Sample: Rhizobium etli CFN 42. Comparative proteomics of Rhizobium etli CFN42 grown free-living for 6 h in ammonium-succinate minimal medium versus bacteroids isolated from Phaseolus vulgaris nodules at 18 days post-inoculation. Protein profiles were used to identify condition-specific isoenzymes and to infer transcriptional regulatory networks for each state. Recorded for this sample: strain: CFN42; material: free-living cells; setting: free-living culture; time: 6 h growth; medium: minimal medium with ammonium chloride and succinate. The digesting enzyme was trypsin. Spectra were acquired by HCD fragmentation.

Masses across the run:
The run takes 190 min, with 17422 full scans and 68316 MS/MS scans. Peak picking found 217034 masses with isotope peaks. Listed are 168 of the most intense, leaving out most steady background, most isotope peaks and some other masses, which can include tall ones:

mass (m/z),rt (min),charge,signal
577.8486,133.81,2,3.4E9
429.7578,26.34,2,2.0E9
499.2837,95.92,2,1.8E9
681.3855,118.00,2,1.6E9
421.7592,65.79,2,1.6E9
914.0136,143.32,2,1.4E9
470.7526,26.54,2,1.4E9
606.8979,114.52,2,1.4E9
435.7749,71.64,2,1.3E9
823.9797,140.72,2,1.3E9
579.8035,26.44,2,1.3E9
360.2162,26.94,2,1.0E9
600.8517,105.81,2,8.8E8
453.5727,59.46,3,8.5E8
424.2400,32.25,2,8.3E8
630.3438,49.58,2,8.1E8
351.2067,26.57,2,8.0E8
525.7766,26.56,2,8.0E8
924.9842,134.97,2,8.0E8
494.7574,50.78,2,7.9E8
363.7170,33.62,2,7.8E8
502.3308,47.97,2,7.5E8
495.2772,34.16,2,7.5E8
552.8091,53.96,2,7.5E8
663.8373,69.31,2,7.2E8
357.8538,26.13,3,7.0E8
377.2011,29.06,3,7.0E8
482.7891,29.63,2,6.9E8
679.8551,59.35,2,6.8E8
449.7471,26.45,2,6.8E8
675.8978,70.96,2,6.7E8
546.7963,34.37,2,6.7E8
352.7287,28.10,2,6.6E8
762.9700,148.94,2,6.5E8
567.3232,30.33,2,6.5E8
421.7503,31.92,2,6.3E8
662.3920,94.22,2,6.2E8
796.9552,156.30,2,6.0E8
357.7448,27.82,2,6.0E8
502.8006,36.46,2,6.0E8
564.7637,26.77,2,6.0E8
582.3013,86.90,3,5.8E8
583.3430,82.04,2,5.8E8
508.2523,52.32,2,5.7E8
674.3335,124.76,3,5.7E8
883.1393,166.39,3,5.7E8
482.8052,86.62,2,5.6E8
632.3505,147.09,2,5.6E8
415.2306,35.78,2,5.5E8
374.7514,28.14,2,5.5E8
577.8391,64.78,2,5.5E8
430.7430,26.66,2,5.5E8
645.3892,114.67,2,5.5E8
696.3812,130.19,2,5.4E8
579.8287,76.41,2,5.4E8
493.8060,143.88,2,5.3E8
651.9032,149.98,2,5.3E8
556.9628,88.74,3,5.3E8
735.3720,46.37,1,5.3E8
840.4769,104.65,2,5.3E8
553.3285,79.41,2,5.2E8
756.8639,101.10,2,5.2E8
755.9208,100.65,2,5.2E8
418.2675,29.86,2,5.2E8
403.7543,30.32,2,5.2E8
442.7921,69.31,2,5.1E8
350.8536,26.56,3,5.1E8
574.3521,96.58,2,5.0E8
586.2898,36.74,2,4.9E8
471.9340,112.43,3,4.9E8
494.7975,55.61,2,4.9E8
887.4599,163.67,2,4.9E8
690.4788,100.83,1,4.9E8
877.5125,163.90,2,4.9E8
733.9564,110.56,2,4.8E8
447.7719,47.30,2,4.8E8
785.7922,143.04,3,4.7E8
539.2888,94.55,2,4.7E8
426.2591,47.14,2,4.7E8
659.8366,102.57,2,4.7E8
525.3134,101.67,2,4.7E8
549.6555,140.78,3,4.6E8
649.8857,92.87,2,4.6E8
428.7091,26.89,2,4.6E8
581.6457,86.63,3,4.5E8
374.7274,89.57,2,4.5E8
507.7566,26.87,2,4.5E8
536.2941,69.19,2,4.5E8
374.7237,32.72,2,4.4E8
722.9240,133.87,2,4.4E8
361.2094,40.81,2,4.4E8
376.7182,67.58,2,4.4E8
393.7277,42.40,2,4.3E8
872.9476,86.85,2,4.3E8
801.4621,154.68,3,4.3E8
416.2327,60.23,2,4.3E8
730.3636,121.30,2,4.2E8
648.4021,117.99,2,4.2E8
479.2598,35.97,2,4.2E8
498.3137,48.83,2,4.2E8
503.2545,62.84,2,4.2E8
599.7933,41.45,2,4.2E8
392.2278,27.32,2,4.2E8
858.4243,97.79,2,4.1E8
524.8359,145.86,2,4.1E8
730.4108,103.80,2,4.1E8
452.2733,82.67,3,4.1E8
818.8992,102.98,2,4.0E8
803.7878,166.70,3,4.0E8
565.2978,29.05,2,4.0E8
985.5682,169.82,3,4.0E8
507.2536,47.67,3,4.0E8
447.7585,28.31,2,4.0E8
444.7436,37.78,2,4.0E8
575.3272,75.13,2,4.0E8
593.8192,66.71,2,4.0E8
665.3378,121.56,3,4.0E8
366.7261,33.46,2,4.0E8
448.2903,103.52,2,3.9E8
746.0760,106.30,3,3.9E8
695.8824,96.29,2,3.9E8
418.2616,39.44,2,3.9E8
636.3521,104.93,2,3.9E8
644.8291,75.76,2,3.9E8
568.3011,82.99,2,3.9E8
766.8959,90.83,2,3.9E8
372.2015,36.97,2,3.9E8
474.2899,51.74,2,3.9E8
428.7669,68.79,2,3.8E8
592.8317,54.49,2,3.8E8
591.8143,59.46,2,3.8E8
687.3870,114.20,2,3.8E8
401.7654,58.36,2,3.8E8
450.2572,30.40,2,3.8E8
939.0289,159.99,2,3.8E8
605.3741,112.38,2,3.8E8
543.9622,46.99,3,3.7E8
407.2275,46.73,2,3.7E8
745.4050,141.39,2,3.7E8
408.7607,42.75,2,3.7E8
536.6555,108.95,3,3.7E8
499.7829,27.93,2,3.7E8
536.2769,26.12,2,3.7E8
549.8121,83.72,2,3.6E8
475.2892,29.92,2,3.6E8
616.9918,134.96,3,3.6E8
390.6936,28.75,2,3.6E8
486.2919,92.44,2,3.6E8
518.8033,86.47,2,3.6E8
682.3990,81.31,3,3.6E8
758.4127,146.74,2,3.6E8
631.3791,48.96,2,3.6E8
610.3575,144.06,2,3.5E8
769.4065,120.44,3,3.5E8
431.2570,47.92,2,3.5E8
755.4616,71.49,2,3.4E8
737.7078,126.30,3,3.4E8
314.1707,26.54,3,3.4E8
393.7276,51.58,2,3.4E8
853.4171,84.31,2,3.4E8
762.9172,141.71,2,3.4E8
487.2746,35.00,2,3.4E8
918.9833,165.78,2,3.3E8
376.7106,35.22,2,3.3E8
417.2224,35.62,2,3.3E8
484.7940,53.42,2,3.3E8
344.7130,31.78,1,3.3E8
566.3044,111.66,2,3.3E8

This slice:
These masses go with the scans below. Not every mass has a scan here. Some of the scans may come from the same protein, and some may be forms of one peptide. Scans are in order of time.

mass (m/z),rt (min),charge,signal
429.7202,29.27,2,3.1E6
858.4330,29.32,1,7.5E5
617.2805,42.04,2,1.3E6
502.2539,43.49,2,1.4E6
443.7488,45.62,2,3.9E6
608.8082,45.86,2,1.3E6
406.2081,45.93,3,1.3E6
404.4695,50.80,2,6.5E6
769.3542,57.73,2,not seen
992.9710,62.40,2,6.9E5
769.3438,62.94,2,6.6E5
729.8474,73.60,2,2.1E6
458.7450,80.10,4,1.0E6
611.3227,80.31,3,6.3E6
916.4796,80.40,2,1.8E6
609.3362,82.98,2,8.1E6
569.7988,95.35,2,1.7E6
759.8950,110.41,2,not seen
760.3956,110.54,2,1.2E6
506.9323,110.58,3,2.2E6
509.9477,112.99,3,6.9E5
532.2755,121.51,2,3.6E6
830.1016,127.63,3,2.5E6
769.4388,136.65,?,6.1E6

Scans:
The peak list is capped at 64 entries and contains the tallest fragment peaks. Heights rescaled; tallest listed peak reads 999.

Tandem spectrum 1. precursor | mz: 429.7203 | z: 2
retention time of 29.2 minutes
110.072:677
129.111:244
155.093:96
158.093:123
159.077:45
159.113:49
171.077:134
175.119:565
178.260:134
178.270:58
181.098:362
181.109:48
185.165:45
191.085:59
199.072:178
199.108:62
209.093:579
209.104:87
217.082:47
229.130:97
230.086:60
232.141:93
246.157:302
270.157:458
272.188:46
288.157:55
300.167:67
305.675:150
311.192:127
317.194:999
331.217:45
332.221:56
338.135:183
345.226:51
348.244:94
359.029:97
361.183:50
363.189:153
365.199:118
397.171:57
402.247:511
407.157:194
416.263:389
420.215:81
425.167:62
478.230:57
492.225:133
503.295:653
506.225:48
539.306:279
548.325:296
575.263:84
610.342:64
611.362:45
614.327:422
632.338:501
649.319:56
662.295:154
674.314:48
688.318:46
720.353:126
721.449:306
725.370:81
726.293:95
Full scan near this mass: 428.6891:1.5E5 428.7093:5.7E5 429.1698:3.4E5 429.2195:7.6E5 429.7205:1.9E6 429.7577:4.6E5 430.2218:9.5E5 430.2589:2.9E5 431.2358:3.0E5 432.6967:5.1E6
Top candidate: EPESVAAR, 0.99
Source protein: Hemolysin protein (tlyC, Q2KAZ4)
Peak assignments:
ion	m/z
y1-NH3	158.09
y1	175.12
internal ES-H2O	199.07
a2	199.11
b2-H2O	209.09
internal ES	217.08
y2-NH3	229.13
y2	246.16
y3-NH3	300.17
y3	317.19
b3-H2O	338.14
y7++	365.20
y4	416.26
b4-H2O	425.17
y5	503.30
y6-H2O	614.33
y6	632.34

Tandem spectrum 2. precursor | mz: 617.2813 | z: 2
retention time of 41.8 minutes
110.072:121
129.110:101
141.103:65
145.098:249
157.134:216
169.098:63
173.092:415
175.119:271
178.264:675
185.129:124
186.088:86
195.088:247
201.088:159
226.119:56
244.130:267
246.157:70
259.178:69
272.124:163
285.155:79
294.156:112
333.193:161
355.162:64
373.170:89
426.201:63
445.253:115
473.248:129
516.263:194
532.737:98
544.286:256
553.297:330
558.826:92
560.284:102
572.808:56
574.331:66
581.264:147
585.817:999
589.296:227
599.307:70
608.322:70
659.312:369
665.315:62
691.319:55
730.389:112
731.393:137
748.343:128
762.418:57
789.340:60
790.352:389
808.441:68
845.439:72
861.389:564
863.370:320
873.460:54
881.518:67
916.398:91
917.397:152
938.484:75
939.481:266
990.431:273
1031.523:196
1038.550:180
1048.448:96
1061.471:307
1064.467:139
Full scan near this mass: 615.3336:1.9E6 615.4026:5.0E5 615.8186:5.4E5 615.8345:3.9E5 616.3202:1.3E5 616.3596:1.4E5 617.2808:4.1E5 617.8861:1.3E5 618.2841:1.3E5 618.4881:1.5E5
Top candidate: TAAEAMDASNRP, 0.99
Source protein: Probable ATPase (ATP-binding) protein (RHE_PD00006, Q8KKT3)
Peak assignments:
ion	m/z
a2	145.10
b2	173.09
b3-H2O	226.12
b3	244.13
internal AAE	272.12
b4-H2O	355.16
b4	373.17
b5-H2O	426.20
y4	473.25
y5	544.29
y6	659.31
y7	790.35
y8	861.39
y9	990.43
y10	1061.47

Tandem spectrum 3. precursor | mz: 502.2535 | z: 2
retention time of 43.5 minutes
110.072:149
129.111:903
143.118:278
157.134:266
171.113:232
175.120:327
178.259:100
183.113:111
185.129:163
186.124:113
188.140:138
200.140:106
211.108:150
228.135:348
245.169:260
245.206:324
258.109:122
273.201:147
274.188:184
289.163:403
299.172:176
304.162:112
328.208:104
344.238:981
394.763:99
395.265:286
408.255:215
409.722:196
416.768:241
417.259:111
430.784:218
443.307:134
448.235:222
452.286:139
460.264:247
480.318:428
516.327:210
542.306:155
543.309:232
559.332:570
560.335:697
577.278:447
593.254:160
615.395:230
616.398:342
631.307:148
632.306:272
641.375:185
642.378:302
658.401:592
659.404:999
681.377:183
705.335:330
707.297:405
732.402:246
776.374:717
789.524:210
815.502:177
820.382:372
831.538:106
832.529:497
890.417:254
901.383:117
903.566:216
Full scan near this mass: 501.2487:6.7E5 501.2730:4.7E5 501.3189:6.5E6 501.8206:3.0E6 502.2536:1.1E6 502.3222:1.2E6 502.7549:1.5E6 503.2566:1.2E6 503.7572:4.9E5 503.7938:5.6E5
Top candidate: LNAQEAAMR, 0.99
Source protein: Methyl-accepting chemotaxis protein (mcpT, Q2KD24)
Peak assignments:
ion	m/z
y1	175.12
a2	200.14
b2-NH3	211.11
b2	228.14
b3	299.17
y4	448.24
y5	577.28
y6	705.34
y7	776.37
y8	890.42

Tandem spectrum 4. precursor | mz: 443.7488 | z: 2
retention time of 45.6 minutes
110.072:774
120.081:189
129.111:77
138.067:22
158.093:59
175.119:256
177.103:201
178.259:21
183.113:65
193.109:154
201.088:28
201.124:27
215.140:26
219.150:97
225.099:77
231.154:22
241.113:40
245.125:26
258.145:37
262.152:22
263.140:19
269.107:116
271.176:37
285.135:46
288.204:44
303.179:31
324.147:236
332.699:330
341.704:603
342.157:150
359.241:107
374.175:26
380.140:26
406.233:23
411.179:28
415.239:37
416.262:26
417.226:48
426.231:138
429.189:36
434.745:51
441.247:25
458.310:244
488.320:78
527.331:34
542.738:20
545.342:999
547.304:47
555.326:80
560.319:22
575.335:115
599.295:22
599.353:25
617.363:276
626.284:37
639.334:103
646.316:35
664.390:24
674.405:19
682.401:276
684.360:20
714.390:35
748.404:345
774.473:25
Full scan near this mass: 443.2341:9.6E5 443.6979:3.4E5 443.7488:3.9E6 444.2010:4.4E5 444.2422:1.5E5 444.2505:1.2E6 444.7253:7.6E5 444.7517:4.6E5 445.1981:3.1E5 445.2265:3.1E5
Top candidate: GFHSVALR, 0.99
Source protein: Probable dioxygenase protein (RHE_CH03241, Q2K581)
Peak assignments:
ion	m/z
immonium H	110.07
immonium F	120.08
y1-NH3	158.09
y1	175.12
a2	177.10
internal HS	225.10
internal SVA	258.15
y2-NH3	271.18
internal FH	285.14
y2	288.20
b3-H2O	324.15
y6-H2O++	332.70
y6++	341.70
b3	342.16
y3	359.24
y7-H2O++	406.23
b4-H2O	411.18
y7++	415.24
b4	429.19
precursor-H2O++	434.75
y4	458.31
y5-H2O	527.33
y5	545.34
b6	599.30
y6-H2O	664.39
y6	682.40

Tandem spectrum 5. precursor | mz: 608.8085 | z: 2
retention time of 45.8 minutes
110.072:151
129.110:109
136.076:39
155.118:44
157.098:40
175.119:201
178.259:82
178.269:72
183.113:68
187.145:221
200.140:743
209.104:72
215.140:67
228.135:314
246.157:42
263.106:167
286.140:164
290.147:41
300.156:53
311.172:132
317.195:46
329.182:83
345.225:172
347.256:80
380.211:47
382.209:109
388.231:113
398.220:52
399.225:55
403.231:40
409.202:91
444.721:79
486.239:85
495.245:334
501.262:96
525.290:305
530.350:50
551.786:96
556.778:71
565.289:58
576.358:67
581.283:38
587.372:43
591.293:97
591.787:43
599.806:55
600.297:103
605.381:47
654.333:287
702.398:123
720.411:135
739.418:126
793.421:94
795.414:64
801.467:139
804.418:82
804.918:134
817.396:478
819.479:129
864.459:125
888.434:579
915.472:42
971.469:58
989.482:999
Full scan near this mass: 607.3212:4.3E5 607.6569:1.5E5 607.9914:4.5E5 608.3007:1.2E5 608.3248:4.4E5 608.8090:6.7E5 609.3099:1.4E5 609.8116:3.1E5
Top candidate: NLTAYEHAAAR, 0.99
Source protein: Methyl-accepting chemotaxis protein (mcpT, Q2KD24)
Peak assignments:
ion	m/z
immonium H	110.07
immonium Y	136.08
y1	175.12
internal LT-CO	187.15
a2	200.14
internal HA	209.10
internal LT	215.14
b2	228.14
y2	246.16
b3-H2O	311.17
y3	317.20
b3	329.18
b4-H2O	382.21
y4	388.23
y7++	409.20
y8++	444.72
b9++	486.24
y9++	495.25
y5	525.29
y10++	551.79
precursor-H2O++	599.81
precursor-NH3++	600.30
y6	654.33
y7	817.40
y8	888.43
b9	971.47
y9	989.48

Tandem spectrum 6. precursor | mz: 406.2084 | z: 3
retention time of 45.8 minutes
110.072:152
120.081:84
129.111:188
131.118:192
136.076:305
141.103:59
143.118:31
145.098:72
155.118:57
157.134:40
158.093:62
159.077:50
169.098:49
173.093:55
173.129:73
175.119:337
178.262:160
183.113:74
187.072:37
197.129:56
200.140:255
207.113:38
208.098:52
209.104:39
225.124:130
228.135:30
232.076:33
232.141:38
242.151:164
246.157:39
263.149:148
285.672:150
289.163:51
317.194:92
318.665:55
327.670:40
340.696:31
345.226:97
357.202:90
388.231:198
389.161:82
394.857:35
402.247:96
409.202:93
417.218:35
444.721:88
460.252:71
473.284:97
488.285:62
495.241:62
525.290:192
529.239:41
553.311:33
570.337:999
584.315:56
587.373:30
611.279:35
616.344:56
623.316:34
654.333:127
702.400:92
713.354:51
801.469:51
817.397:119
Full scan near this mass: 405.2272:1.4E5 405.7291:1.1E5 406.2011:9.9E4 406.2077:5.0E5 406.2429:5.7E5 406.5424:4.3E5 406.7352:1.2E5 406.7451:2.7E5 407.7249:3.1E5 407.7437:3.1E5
The same neutral mass as scan 5, at another charge and at about the same time. Recurring here: scan 5's y3, y4, y5, y6, y7, y7++, y8++ and y9++.
Top candidate: NLTAYEHAAAR, 0.99
Source protein: Methyl-accepting chemotaxis protein (mcpT, Q2KD24)
Peak assignments:
ion	m/z
immonium H	110.07
immonium Y	136.08
y1-NH3	158.09
y1	175.12
a2	200.14
b2	228.14
y2	246.16
y5++	263.15
y3	317.19
y6-H2O++	318.67
y6++	327.67
y4	388.23
y7++	409.20
y8++	444.72
y9++	495.24
y5	525.29
y6	654.33
y7	817.40

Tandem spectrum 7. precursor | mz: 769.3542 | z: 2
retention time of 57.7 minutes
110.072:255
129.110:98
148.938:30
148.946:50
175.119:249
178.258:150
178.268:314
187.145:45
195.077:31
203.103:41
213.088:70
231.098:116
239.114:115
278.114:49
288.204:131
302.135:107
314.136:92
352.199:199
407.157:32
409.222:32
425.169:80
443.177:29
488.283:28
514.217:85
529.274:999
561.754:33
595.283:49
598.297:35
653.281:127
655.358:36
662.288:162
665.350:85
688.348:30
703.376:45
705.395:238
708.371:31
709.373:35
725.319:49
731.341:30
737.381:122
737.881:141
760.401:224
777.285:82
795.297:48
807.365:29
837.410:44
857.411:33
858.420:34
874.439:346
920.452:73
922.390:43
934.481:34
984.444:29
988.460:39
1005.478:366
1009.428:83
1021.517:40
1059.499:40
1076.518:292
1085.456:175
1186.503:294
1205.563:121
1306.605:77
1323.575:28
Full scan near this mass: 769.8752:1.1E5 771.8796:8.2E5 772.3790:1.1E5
Top candidate: ETTEAMNGNTAELR with an M+1 precursor, 0.99
Source protein: Methyl-accepting chemotaxis protein (mcpT, Q2KD24)
Peak assignments:
ion	m/z
y1	175.12
a2	203.10
b2-H2O	213.09
b2	231.10
y2	288.20
internal TEA	302.14
b3-H2O	314.14
b4-H2O	443.18
y4	488.28
b5-H2O	514.22
y6	703.38
y7	760.40
y8-NH3	857.41
y8-NH3 13C	858.42
y8	874.44
y9-NH3	988.46
y9	1005.48
y10-NH3	1059.50
y10	1076.52
y11	1205.56
y12	1306.61

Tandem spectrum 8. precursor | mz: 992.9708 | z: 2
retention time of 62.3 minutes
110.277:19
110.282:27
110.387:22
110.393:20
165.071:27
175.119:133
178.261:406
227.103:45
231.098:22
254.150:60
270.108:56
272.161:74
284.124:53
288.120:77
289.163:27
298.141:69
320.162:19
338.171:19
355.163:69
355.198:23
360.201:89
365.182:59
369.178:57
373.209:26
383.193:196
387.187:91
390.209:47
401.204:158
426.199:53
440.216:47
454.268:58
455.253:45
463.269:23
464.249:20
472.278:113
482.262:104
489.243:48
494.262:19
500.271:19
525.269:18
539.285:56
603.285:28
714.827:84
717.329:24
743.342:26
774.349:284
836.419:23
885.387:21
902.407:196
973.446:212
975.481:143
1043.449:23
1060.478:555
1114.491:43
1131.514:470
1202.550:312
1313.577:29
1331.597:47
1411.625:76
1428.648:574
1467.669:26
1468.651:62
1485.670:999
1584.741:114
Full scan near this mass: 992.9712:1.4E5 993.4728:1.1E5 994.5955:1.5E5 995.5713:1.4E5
Top candidate: LGTEVGPEAASAQGNNEANR, 0.99
Source protein: Methyl-accepting chemotaxis protein (mcpT, Q2KD24)
Peak assignments:
ion	m/z
y1	175.12
internal PE	227.10
internal TE	231.10
b3-H2O	254.15
internal GTE-H2O	270.11
b3	272.16
internal GPE	284.12
internal GTE	288.12
y2	289.16
internal PEA	298.14
internal GPEA	355.16
y3	360.20
internal PEAA	369.18
a4	373.21
b4-H2O	383.19
internal GTEV	387.19
b4	401.20
a5	472.28
b5-H2O	482.26
y4	489.24
b5	500.27
b6-H2O	539.29
y5	603.29
y14++	714.83
y6	717.33
y15++	743.34
y7	774.35
b9-H2O	836.42
y8-NH3	885.39
y8	902.41
y9	973.45
y10-NH3	1043.45
y10	1060.48
y11-NH3	1114.49
y11	1131.51
y12	1202.55
y13-H2O	1313.58
y13	1331.60
y14-NH3	1411.63
y14	1428.65
y15-H2O	1467.67
y15-NH3	1468.65
y15	1485.67
y16	1584.74

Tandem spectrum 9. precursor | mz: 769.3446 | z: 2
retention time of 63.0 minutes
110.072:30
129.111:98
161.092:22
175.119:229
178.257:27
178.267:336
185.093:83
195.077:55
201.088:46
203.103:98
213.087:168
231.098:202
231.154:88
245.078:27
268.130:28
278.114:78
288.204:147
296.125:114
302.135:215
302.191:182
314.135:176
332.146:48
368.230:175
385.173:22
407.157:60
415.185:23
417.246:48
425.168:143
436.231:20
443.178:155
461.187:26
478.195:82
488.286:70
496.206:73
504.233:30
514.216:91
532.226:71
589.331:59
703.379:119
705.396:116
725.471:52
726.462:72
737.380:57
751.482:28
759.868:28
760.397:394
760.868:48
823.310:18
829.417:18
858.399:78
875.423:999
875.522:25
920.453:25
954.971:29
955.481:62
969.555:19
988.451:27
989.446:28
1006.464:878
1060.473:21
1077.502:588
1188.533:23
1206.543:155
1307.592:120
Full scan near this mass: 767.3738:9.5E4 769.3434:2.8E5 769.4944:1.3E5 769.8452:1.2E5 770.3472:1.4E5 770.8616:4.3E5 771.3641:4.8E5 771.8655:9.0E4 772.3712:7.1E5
Top candidate: ETTEAMN[Deamidated]GNTAELR, 0.99
Source protein: Methyl-accepting chemotaxis protein (mcpT, Q2KD24)
Peak assignments:
ion	m/z
y1	175.12
internal EA	201.09
a2	203.10
b2-H2O	213.09
b2	231.10
y2	288.20
internal TEA	302.14
b3-H2O	314.14
b3	332.15
y3	417.25
b4-H2O	443.18
b4	461.19
y4	488.29
a5	504.23
b5-H2O	514.22
b5	532.23
y5	589.33
y6	703.38
y7	760.40
y8-NH3	858.40
y8	875.42
y9-H2O	988.45
y9-NH3	989.45
y9	1006.46
y10-NH3	1060.47
y10	1077.50
y11-H2O	1188.53
y11	1206.54
y12	1307.59

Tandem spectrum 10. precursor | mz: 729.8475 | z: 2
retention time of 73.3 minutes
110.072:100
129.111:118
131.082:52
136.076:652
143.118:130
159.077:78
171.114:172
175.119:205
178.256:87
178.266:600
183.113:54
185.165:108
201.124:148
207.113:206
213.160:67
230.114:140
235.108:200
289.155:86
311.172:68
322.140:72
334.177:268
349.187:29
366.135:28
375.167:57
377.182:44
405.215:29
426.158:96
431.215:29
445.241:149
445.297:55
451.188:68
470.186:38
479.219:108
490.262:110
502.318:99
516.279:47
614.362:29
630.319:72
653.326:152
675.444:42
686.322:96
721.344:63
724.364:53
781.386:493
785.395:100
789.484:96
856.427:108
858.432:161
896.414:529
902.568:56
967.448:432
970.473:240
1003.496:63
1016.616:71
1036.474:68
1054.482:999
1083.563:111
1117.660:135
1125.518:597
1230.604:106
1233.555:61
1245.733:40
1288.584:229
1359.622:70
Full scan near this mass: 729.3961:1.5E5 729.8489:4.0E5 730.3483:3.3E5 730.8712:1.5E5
Top candidate: VAYASADGAYSVER, 0.99
Source protein: Quinone oxidoreductase protein (qor, Q2K8H2)
Peak assignments:
ion	m/z
immonium Y	136.08
a2	143.12
b2	171.11
y1	175.12
internal AY-CO	207.11
internal AY	235.11
internal YAS	322.14
b3	334.18
b4	405.22
y4	490.26
y5	653.33
y6	724.36
y7	781.39
y8	896.41
y9	967.45
y10-H2O	1036.47
y10	1054.48
y11	1125.52
y12	1288.58
y13	1359.62
Further peaks fit a co-eluting peptide: SAAFLNAVSGTHER (2+), giving b2 159.08, b3 230.11, b4 377.18, y6 686.32, y7 785.40, y8 856.43, y9 970.47, y10 1083.56

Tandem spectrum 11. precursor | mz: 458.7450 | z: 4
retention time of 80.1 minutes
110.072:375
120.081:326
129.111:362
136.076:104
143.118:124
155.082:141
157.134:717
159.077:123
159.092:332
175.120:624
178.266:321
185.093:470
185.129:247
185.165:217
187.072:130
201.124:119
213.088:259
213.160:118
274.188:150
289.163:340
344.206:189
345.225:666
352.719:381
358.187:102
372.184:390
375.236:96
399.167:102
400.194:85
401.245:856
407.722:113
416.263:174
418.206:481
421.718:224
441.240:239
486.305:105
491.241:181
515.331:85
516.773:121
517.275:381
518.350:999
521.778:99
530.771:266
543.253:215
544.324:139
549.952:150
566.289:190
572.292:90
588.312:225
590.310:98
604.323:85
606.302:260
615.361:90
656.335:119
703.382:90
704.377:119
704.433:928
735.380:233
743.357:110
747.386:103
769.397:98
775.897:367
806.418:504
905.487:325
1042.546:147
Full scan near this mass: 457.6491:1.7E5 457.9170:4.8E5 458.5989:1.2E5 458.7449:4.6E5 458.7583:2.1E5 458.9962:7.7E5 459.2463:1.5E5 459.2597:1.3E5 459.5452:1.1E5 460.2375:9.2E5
Top candidate: ALPGAGSVHHVAFAVENR, 0.99
Source protein: Probable dioxygenase protein (RHE_CH03241, Q2K581)
Peak assignments:
ion	m/z
immonium H	110.07
immonium F	120.08
a2	157.13
y1	175.12
b2	185.13
y2	289.16
y3-H2O	400.19
y3	418.21
y4	517.28
y9++	521.78
y16+++	549.95
y5	588.31
y10++	590.31
y6	735.38
y14++	747.39
y15++	775.90
y7	806.42
y8	905.49
y9	1042.55

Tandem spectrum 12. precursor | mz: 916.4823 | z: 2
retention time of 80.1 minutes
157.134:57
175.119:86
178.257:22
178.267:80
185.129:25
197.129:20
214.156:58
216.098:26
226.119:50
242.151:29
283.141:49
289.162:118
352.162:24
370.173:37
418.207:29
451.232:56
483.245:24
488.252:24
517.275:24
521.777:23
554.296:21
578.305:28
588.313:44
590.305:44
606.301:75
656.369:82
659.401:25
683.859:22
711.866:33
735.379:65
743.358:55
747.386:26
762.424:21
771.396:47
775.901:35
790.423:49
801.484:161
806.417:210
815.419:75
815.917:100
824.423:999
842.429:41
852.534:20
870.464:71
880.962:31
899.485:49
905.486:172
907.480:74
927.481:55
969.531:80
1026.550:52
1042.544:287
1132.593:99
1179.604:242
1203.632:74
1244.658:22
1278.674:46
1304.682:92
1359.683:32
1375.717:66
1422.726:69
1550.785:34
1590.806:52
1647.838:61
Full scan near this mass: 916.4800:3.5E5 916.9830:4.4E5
Same neutral mass as scan 11, in a different charge state and at about the same time. Recurring here: that scan's y6, y7, y8, y9, y9++, y10++, y14++ and y15++.
Top candidate: ALPGAGSVHHVAFAVENR, 0.99
Source protein: Probable dioxygenase protein (RHE_CH03241, Q2K581)
Peak assignments:
ion	m/z
a2	157.13
y1	175.12
b2	185.13
internal AGS	216.10
internal PGA	226.12
internal PGAG	283.14
y2	289.16
internal PGAGS	370.17
y3	418.21
y4	517.28
y9++	521.78
b7	554.30
y5	588.31
y10++	590.31
y13++	711.87
y6	735.38
y14++	747.39
a9	762.42
y15++	775.90
b9	790.42
y7	806.42
y16-H2O++	815.42
y16-H2O++ 13C	815.92
y16++	824.42
y17++	880.96
a10	899.49
y8	905.49
precursor-H2O++	907.48
b10	927.48
b11	1026.55
y9	1042.54
y10	1179.60
b13	1244.66
y11	1278.67
y13	1422.73
y15	1550.79
y16	1647.84

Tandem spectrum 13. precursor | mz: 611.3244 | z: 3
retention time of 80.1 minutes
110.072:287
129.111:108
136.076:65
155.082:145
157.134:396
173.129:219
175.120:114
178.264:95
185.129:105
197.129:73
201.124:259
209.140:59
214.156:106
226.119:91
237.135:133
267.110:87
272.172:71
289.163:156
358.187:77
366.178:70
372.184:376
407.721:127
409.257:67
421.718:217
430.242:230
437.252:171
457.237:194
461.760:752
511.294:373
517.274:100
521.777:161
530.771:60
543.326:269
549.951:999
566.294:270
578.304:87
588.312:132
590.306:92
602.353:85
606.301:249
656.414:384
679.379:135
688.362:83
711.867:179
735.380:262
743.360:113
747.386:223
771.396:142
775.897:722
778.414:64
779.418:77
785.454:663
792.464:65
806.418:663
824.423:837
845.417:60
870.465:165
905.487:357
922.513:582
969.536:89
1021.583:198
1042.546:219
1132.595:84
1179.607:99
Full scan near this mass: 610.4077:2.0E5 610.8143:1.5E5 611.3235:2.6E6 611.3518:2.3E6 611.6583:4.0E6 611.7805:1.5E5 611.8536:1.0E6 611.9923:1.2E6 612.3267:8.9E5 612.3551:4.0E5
Same neutral mass as scan 11, at another charge and at about the same time. Recurring here: scan 11's y7, y8, y9, y9++, y10++, y14++, y15++ and y16+++.
Top candidate: ALPGAGSVHHVAFAVENR, 0.99
Source protein: Probable dioxygenase protein (RHE_CH03241, Q2K581)
Peak assignments:
ion	m/z
immonium H	110.07
a2	157.13
y1	175.12
b2	185.13
internal PGA	226.12
y2	289.16
y4	517.27
y9++	521.78
y16+++	549.95
y5	588.31
y10++	590.31
y13++	711.87
y6	735.38
y14++	747.39
y15++	775.90
y7	806.42
y16++	824.42
y8	905.49
y9	1042.55
y10	1179.61
Further peaks fit a co-eluting peptide: SIVHEIIGTPR (2+), giving b2 201.12, y2 272.17, y4 430.24, b4 437.25, y5 543.33, b5 566.29, y6 656.41, b6 679.38, y7 785.45, b7 792.46, y8 922.51, y9 1021.58

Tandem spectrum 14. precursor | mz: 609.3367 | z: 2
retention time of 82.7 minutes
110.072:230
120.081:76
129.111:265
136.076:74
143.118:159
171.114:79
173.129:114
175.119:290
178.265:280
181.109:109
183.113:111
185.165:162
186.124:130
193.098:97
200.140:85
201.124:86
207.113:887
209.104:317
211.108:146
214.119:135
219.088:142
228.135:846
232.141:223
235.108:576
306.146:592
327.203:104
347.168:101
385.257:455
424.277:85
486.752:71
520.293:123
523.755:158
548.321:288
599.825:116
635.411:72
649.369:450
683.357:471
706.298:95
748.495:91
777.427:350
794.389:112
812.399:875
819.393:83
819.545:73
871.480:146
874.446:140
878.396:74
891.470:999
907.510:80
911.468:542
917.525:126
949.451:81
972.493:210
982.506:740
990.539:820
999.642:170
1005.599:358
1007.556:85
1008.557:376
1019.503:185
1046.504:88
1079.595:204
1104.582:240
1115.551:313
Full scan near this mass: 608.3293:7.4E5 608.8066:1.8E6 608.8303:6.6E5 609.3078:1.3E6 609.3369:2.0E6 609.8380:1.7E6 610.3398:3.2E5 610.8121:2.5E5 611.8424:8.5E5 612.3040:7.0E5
Top candidate: INVNQTYPLR, 0.99
Source protein: Quinone oxidoreductase protein (qor, Q2K8H2)
Peak assignments:
ion	m/z
immonium Y	136.08
y1	175.12
a2	200.14
b2-NH3	211.11
b2	228.14
b3	327.20
y3	385.26
y4	548.32
y5	649.37
y6	777.43
y7-NH3	874.45
y7	891.47
y8	990.54
y9	1104.58

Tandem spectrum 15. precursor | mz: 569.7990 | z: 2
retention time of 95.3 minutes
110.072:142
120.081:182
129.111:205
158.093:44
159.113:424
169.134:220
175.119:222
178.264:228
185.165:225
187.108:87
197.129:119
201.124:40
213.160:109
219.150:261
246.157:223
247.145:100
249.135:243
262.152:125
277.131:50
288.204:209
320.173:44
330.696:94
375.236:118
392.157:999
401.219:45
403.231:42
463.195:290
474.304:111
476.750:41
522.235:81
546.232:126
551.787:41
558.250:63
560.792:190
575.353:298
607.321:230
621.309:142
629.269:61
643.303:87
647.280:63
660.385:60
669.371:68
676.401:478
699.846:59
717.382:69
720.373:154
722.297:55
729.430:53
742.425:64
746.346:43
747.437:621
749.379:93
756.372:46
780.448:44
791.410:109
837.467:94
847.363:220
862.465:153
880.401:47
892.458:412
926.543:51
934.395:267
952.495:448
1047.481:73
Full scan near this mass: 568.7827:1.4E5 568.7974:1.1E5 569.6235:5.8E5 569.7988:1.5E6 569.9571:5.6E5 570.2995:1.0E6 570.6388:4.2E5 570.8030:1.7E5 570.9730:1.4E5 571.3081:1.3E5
Top candidate: FVTAVVMESR, 0.98
Source protein: Methyl-accepting chemotaxis protein (mcpT, Q2KD24)
Peak assignments:
ion	m/z
immonium F	120.08
y1-NH3	158.09
y1	175.12
a2	219.15
b2	247.15
y2	262.15
b4-H2O	401.22
y4	522.24
precursor-H2O++	560.79
y5	621.31
y6	720.37
y7	791.41
y8	892.46

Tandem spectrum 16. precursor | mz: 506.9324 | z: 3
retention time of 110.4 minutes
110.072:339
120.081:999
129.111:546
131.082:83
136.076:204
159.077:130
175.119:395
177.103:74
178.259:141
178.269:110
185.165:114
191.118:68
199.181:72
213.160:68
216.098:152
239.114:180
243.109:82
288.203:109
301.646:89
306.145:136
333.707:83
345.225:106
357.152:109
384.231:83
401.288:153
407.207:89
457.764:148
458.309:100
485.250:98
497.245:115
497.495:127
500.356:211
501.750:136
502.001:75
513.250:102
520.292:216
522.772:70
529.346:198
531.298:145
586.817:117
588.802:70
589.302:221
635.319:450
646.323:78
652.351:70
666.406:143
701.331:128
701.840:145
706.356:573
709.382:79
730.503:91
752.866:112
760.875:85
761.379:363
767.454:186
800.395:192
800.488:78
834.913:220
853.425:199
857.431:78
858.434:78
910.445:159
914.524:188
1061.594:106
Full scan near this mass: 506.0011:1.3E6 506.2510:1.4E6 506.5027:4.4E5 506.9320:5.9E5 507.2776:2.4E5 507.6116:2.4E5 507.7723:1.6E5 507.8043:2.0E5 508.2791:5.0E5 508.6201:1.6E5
Top candidate: TNNQFFTHALGLR, 0.99
Source protein: Probable dioxygenase protein (RHE_CH03241, Q2K581)
Peak assignments:
ion	m/z
immonium H	110.07
immonium F	120.08
y1	175.12
b2	216.10
y2	288.20
y6++	333.71
y3	345.23
internal NNQ	357.15
y7++	384.23
y8++	457.76
y4	458.31
y5	529.35
y9++	531.30
y10-NH3++	586.82
y11++	652.35
y6	666.41
y7	767.45
y8	914.52
y9	1061.59
Further peaks fit a co-eluting peptide: TGFADLMTR (2+), giving b2 159.08, b3 306.15, y3 407.21, y4 520.29, y5 635.32, y6 706.36, y7 853.43, y8 910.45

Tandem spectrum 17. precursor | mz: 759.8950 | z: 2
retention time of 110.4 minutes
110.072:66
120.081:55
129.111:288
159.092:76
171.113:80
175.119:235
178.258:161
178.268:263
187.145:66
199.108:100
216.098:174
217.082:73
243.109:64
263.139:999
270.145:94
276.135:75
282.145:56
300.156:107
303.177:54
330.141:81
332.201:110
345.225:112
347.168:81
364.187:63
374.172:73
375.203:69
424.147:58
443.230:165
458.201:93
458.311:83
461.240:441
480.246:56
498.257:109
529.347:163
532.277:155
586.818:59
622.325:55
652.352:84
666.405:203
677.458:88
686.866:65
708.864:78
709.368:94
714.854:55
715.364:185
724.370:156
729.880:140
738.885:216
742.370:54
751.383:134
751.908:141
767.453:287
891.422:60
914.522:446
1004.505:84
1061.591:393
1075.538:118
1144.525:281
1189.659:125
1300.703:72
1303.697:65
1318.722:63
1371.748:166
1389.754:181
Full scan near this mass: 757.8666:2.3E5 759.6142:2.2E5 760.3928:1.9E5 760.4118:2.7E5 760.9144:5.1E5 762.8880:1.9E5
Same neutral mass as scan 16, at another charge and at about the same time. The peaks in common include scan 16's y3, y4, y5, y6, y7, y8, y9 and y11++.
Top candidate: TNNQFFTHALGLR, 0.99
Source protein: Probable dioxygenase protein (RHE_CH03241, Q2K581)
Peak assignments:
ion	m/z
immonium H	110.07
immonium F	120.08
y1	175.12
b2	216.10
b3	330.14
y3	345.23
b4	458.20
y4	458.31
y5	529.35
y10-NH3++	586.82
y11++	652.35
y6	666.41
y12++	709.37
precursor-NH3++	751.38
y7	767.45
y8	914.52
y9	1061.59
y10	1189.66
y11	1303.70

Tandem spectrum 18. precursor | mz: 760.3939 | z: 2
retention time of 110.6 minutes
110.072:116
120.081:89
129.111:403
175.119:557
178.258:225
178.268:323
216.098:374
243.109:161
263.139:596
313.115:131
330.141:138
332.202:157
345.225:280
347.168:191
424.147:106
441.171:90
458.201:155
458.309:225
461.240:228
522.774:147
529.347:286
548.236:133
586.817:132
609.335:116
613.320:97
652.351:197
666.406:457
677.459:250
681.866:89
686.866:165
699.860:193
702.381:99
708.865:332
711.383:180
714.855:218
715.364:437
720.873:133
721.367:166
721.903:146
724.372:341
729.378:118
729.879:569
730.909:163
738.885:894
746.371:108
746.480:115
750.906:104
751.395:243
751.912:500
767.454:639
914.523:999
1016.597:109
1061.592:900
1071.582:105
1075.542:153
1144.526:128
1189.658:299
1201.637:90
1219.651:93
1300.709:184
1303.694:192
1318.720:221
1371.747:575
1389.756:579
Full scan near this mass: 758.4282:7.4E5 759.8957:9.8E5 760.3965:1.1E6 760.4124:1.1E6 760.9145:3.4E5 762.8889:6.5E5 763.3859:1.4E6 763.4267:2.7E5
Top candidate: TNNQFFTHALGLR with an M+1 precursor, 0.99
Source protein: Probable dioxygenase protein (RHE_CH03241, Q2K581)
Peak assignments:
ion	m/z
immonium H	110.07
immonium F	120.08
y1	175.12
b2	216.10
b3-NH3	313.12
b3	330.14
y3	345.23
b4-NH3	441.17
b4	458.20
y4	458.31
y5	529.35
y10-NH3++	586.82
y11++	652.35
y6	666.41
y7	767.45
y8	914.52
y9	1061.59
y10	1189.66
y11	1303.69

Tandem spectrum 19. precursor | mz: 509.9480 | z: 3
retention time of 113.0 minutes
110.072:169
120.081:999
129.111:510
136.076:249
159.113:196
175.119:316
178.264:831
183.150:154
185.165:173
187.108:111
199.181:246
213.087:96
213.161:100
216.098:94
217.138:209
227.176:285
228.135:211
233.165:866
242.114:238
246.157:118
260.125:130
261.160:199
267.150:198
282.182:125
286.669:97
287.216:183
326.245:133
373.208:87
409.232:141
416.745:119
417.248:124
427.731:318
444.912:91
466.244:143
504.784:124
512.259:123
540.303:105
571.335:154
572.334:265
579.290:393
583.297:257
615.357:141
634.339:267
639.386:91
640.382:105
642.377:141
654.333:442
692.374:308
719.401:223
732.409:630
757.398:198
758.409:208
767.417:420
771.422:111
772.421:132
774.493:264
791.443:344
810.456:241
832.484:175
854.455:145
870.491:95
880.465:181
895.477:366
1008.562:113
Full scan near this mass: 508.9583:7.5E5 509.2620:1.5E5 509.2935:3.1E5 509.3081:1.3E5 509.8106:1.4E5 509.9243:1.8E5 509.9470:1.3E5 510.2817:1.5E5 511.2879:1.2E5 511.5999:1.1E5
Top candidate: FLSTALQLAAHEAR, 0.99
Source protein: Probable ATPase (ATP-binding) protein (RHE_PD00006, Q8KKT3)
Peak assignments:
ion	m/z
immonium H	110.07
immonium F	120.08
y1	175.12
a2	233.17
internal STA-H2O	242.11
y2	246.16
internal STA	260.13
b2	261.16
internal LSTA	373.21
y9++	504.78
y4	512.26
y10++	540.30
y5	583.30
b6-H2O	615.36
y12++	634.34
y6	654.33
y7	767.42
y8	895.48
y9	1008.56
Further peaks fit a co-eluting peptide: LLVLGYPSR (2+), giving b2 227.18, b3 326.25, y5 579.29, y6 692.37, y7 791.44

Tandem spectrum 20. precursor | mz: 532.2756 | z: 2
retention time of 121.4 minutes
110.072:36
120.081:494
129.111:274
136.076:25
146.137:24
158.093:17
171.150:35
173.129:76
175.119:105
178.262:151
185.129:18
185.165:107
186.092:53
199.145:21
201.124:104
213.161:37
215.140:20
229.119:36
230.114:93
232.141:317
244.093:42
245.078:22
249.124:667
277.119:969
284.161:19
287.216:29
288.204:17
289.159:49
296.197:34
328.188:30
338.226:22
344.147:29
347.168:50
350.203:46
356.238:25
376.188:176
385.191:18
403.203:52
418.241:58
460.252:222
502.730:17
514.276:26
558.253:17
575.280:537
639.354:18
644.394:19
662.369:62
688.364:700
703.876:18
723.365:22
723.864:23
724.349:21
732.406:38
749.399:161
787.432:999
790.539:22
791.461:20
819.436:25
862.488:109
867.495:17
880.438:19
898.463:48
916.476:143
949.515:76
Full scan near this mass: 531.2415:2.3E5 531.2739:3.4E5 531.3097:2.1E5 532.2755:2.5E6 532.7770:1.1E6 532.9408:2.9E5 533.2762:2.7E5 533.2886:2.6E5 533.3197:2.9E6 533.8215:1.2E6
Top candidate: FEVIDLDGR, 0.99
Source protein: Hemolysin protein (tlyC, Q2KAZ4)
Peak assignments:
ion	m/z
immonium F	120.08
y1-NH3	158.09
y1	175.12
internal VI-CO	185.17
internal EV-CO	201.12
internal VI	213.16
internal EV	229.12
y2	232.14
a2	249.12
b2	277.12
internal VID	328.19
internal DLD	344.15
y3	347.17
b3	376.19
y4	460.25
y5-NH3	558.25
y5	575.28
y6	688.36
y7	787.43
y8-H2O	898.46
y8	916.48

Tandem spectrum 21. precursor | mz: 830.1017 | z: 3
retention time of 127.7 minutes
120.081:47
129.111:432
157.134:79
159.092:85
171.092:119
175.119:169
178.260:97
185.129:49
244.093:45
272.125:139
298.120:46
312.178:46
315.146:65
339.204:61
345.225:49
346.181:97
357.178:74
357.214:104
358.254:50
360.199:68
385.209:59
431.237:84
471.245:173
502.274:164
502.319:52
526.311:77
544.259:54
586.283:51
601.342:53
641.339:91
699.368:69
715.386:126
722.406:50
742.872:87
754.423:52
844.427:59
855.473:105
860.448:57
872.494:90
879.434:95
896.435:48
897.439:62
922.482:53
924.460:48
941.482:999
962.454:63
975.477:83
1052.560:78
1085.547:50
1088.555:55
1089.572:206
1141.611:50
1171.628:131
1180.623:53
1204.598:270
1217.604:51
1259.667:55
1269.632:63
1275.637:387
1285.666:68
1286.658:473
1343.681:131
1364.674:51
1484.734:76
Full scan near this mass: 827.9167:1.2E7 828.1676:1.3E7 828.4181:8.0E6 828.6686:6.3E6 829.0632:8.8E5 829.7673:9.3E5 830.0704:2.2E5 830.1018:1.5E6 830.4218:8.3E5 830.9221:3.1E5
Top candidate: no peptide assigned

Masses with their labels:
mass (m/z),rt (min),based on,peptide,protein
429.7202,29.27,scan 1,EPESVAAR,tlyC
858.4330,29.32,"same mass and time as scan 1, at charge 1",EPESVAAR,tlyC
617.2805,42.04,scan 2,TAAEAMDASNRP,Probable ATPase (ATP-binding) protein (Q8KKT3)
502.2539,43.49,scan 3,LNAQEAAMR,mcpT
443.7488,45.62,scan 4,GFHSVALR,Probable dioxygenase protein (Q2K581)
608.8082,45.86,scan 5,NLTAYEHAAAR,mcpT
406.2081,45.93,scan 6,NLTAYEHAAAR,mcpT
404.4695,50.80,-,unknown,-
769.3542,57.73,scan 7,ETTEAMNGNTAELR with an M+1 precursor,mcpT
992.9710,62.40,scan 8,LGTEVGPEAASAQGNNEANR,mcpT
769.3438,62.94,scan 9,ETTEAMN[Deamidated]GNTAELR,mcpT
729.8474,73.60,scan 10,VAYASADGAYSVER,qor
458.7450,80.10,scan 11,ALPGAGSVHHVAFAVENR,Probable dioxygenase protein (Q2K581)
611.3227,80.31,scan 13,ALPGAGSVHHVAFAVENR,Probable dioxygenase protein (Q2K581)
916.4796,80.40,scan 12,ALPGAGSVHHVAFAVENR,Probable dioxygenase protein (Q2K581)
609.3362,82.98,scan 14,INVNQTYPLR,qor
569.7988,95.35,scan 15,FVTAVVMESR,mcpT
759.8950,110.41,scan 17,TNNQFFTHALGLR,Probable dioxygenase protein (Q2K581)
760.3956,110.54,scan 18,TNNQFFTHALGLR with an M+1 precursor,Probable dioxygenase protein (Q2K581)
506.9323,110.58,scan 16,TNNQFFTHALGLR,Probable dioxygenase protein (Q2K581)
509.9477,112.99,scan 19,FLSTALQLAAHEAR,Probable ATPase (ATP-binding) protein (Q8KKT3)
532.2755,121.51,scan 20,FEVIDLDGR,tlyC
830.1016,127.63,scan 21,unknown,-
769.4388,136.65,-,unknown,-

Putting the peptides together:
- Scans 1 and 20: 2 peptides of Hemolysin protein (tlyC, Q2KAZ4). These scans cover residues 129-136 and 406-414 of its 426 residues.
- Scans 2 and 19: 2 peptides of Probable ATPase (ATP-binding) protein (RHE_PD00006, Q8KKT3). These scans cover residues 22-35 and 323-334 of its 334 residues.
- Scans 3, 5, 6, 7, 8, 9 and 15: 5 peptides of Methyl-accepting chemotaxis protein (mcpT, Q2KD24). These scans cover residues 35-45, 55-64, 128-147, 261-269 and 372-385 of its 667 residues.
- Scans 4, 11, 12, 13, 16, 17 and 18: 3 peptides of Probable dioxygenase protein (RHE_CH03241, Q2K581). These scans cover residues 20-32, 153-160 and 210-227 of its 310 residues.
- Scans 10 and 14: 2 peptides of Quinone oxidoreductase protein (qor, Q2K8H2). These scans cover residues 87-100 and 295-304 of its 326 residues.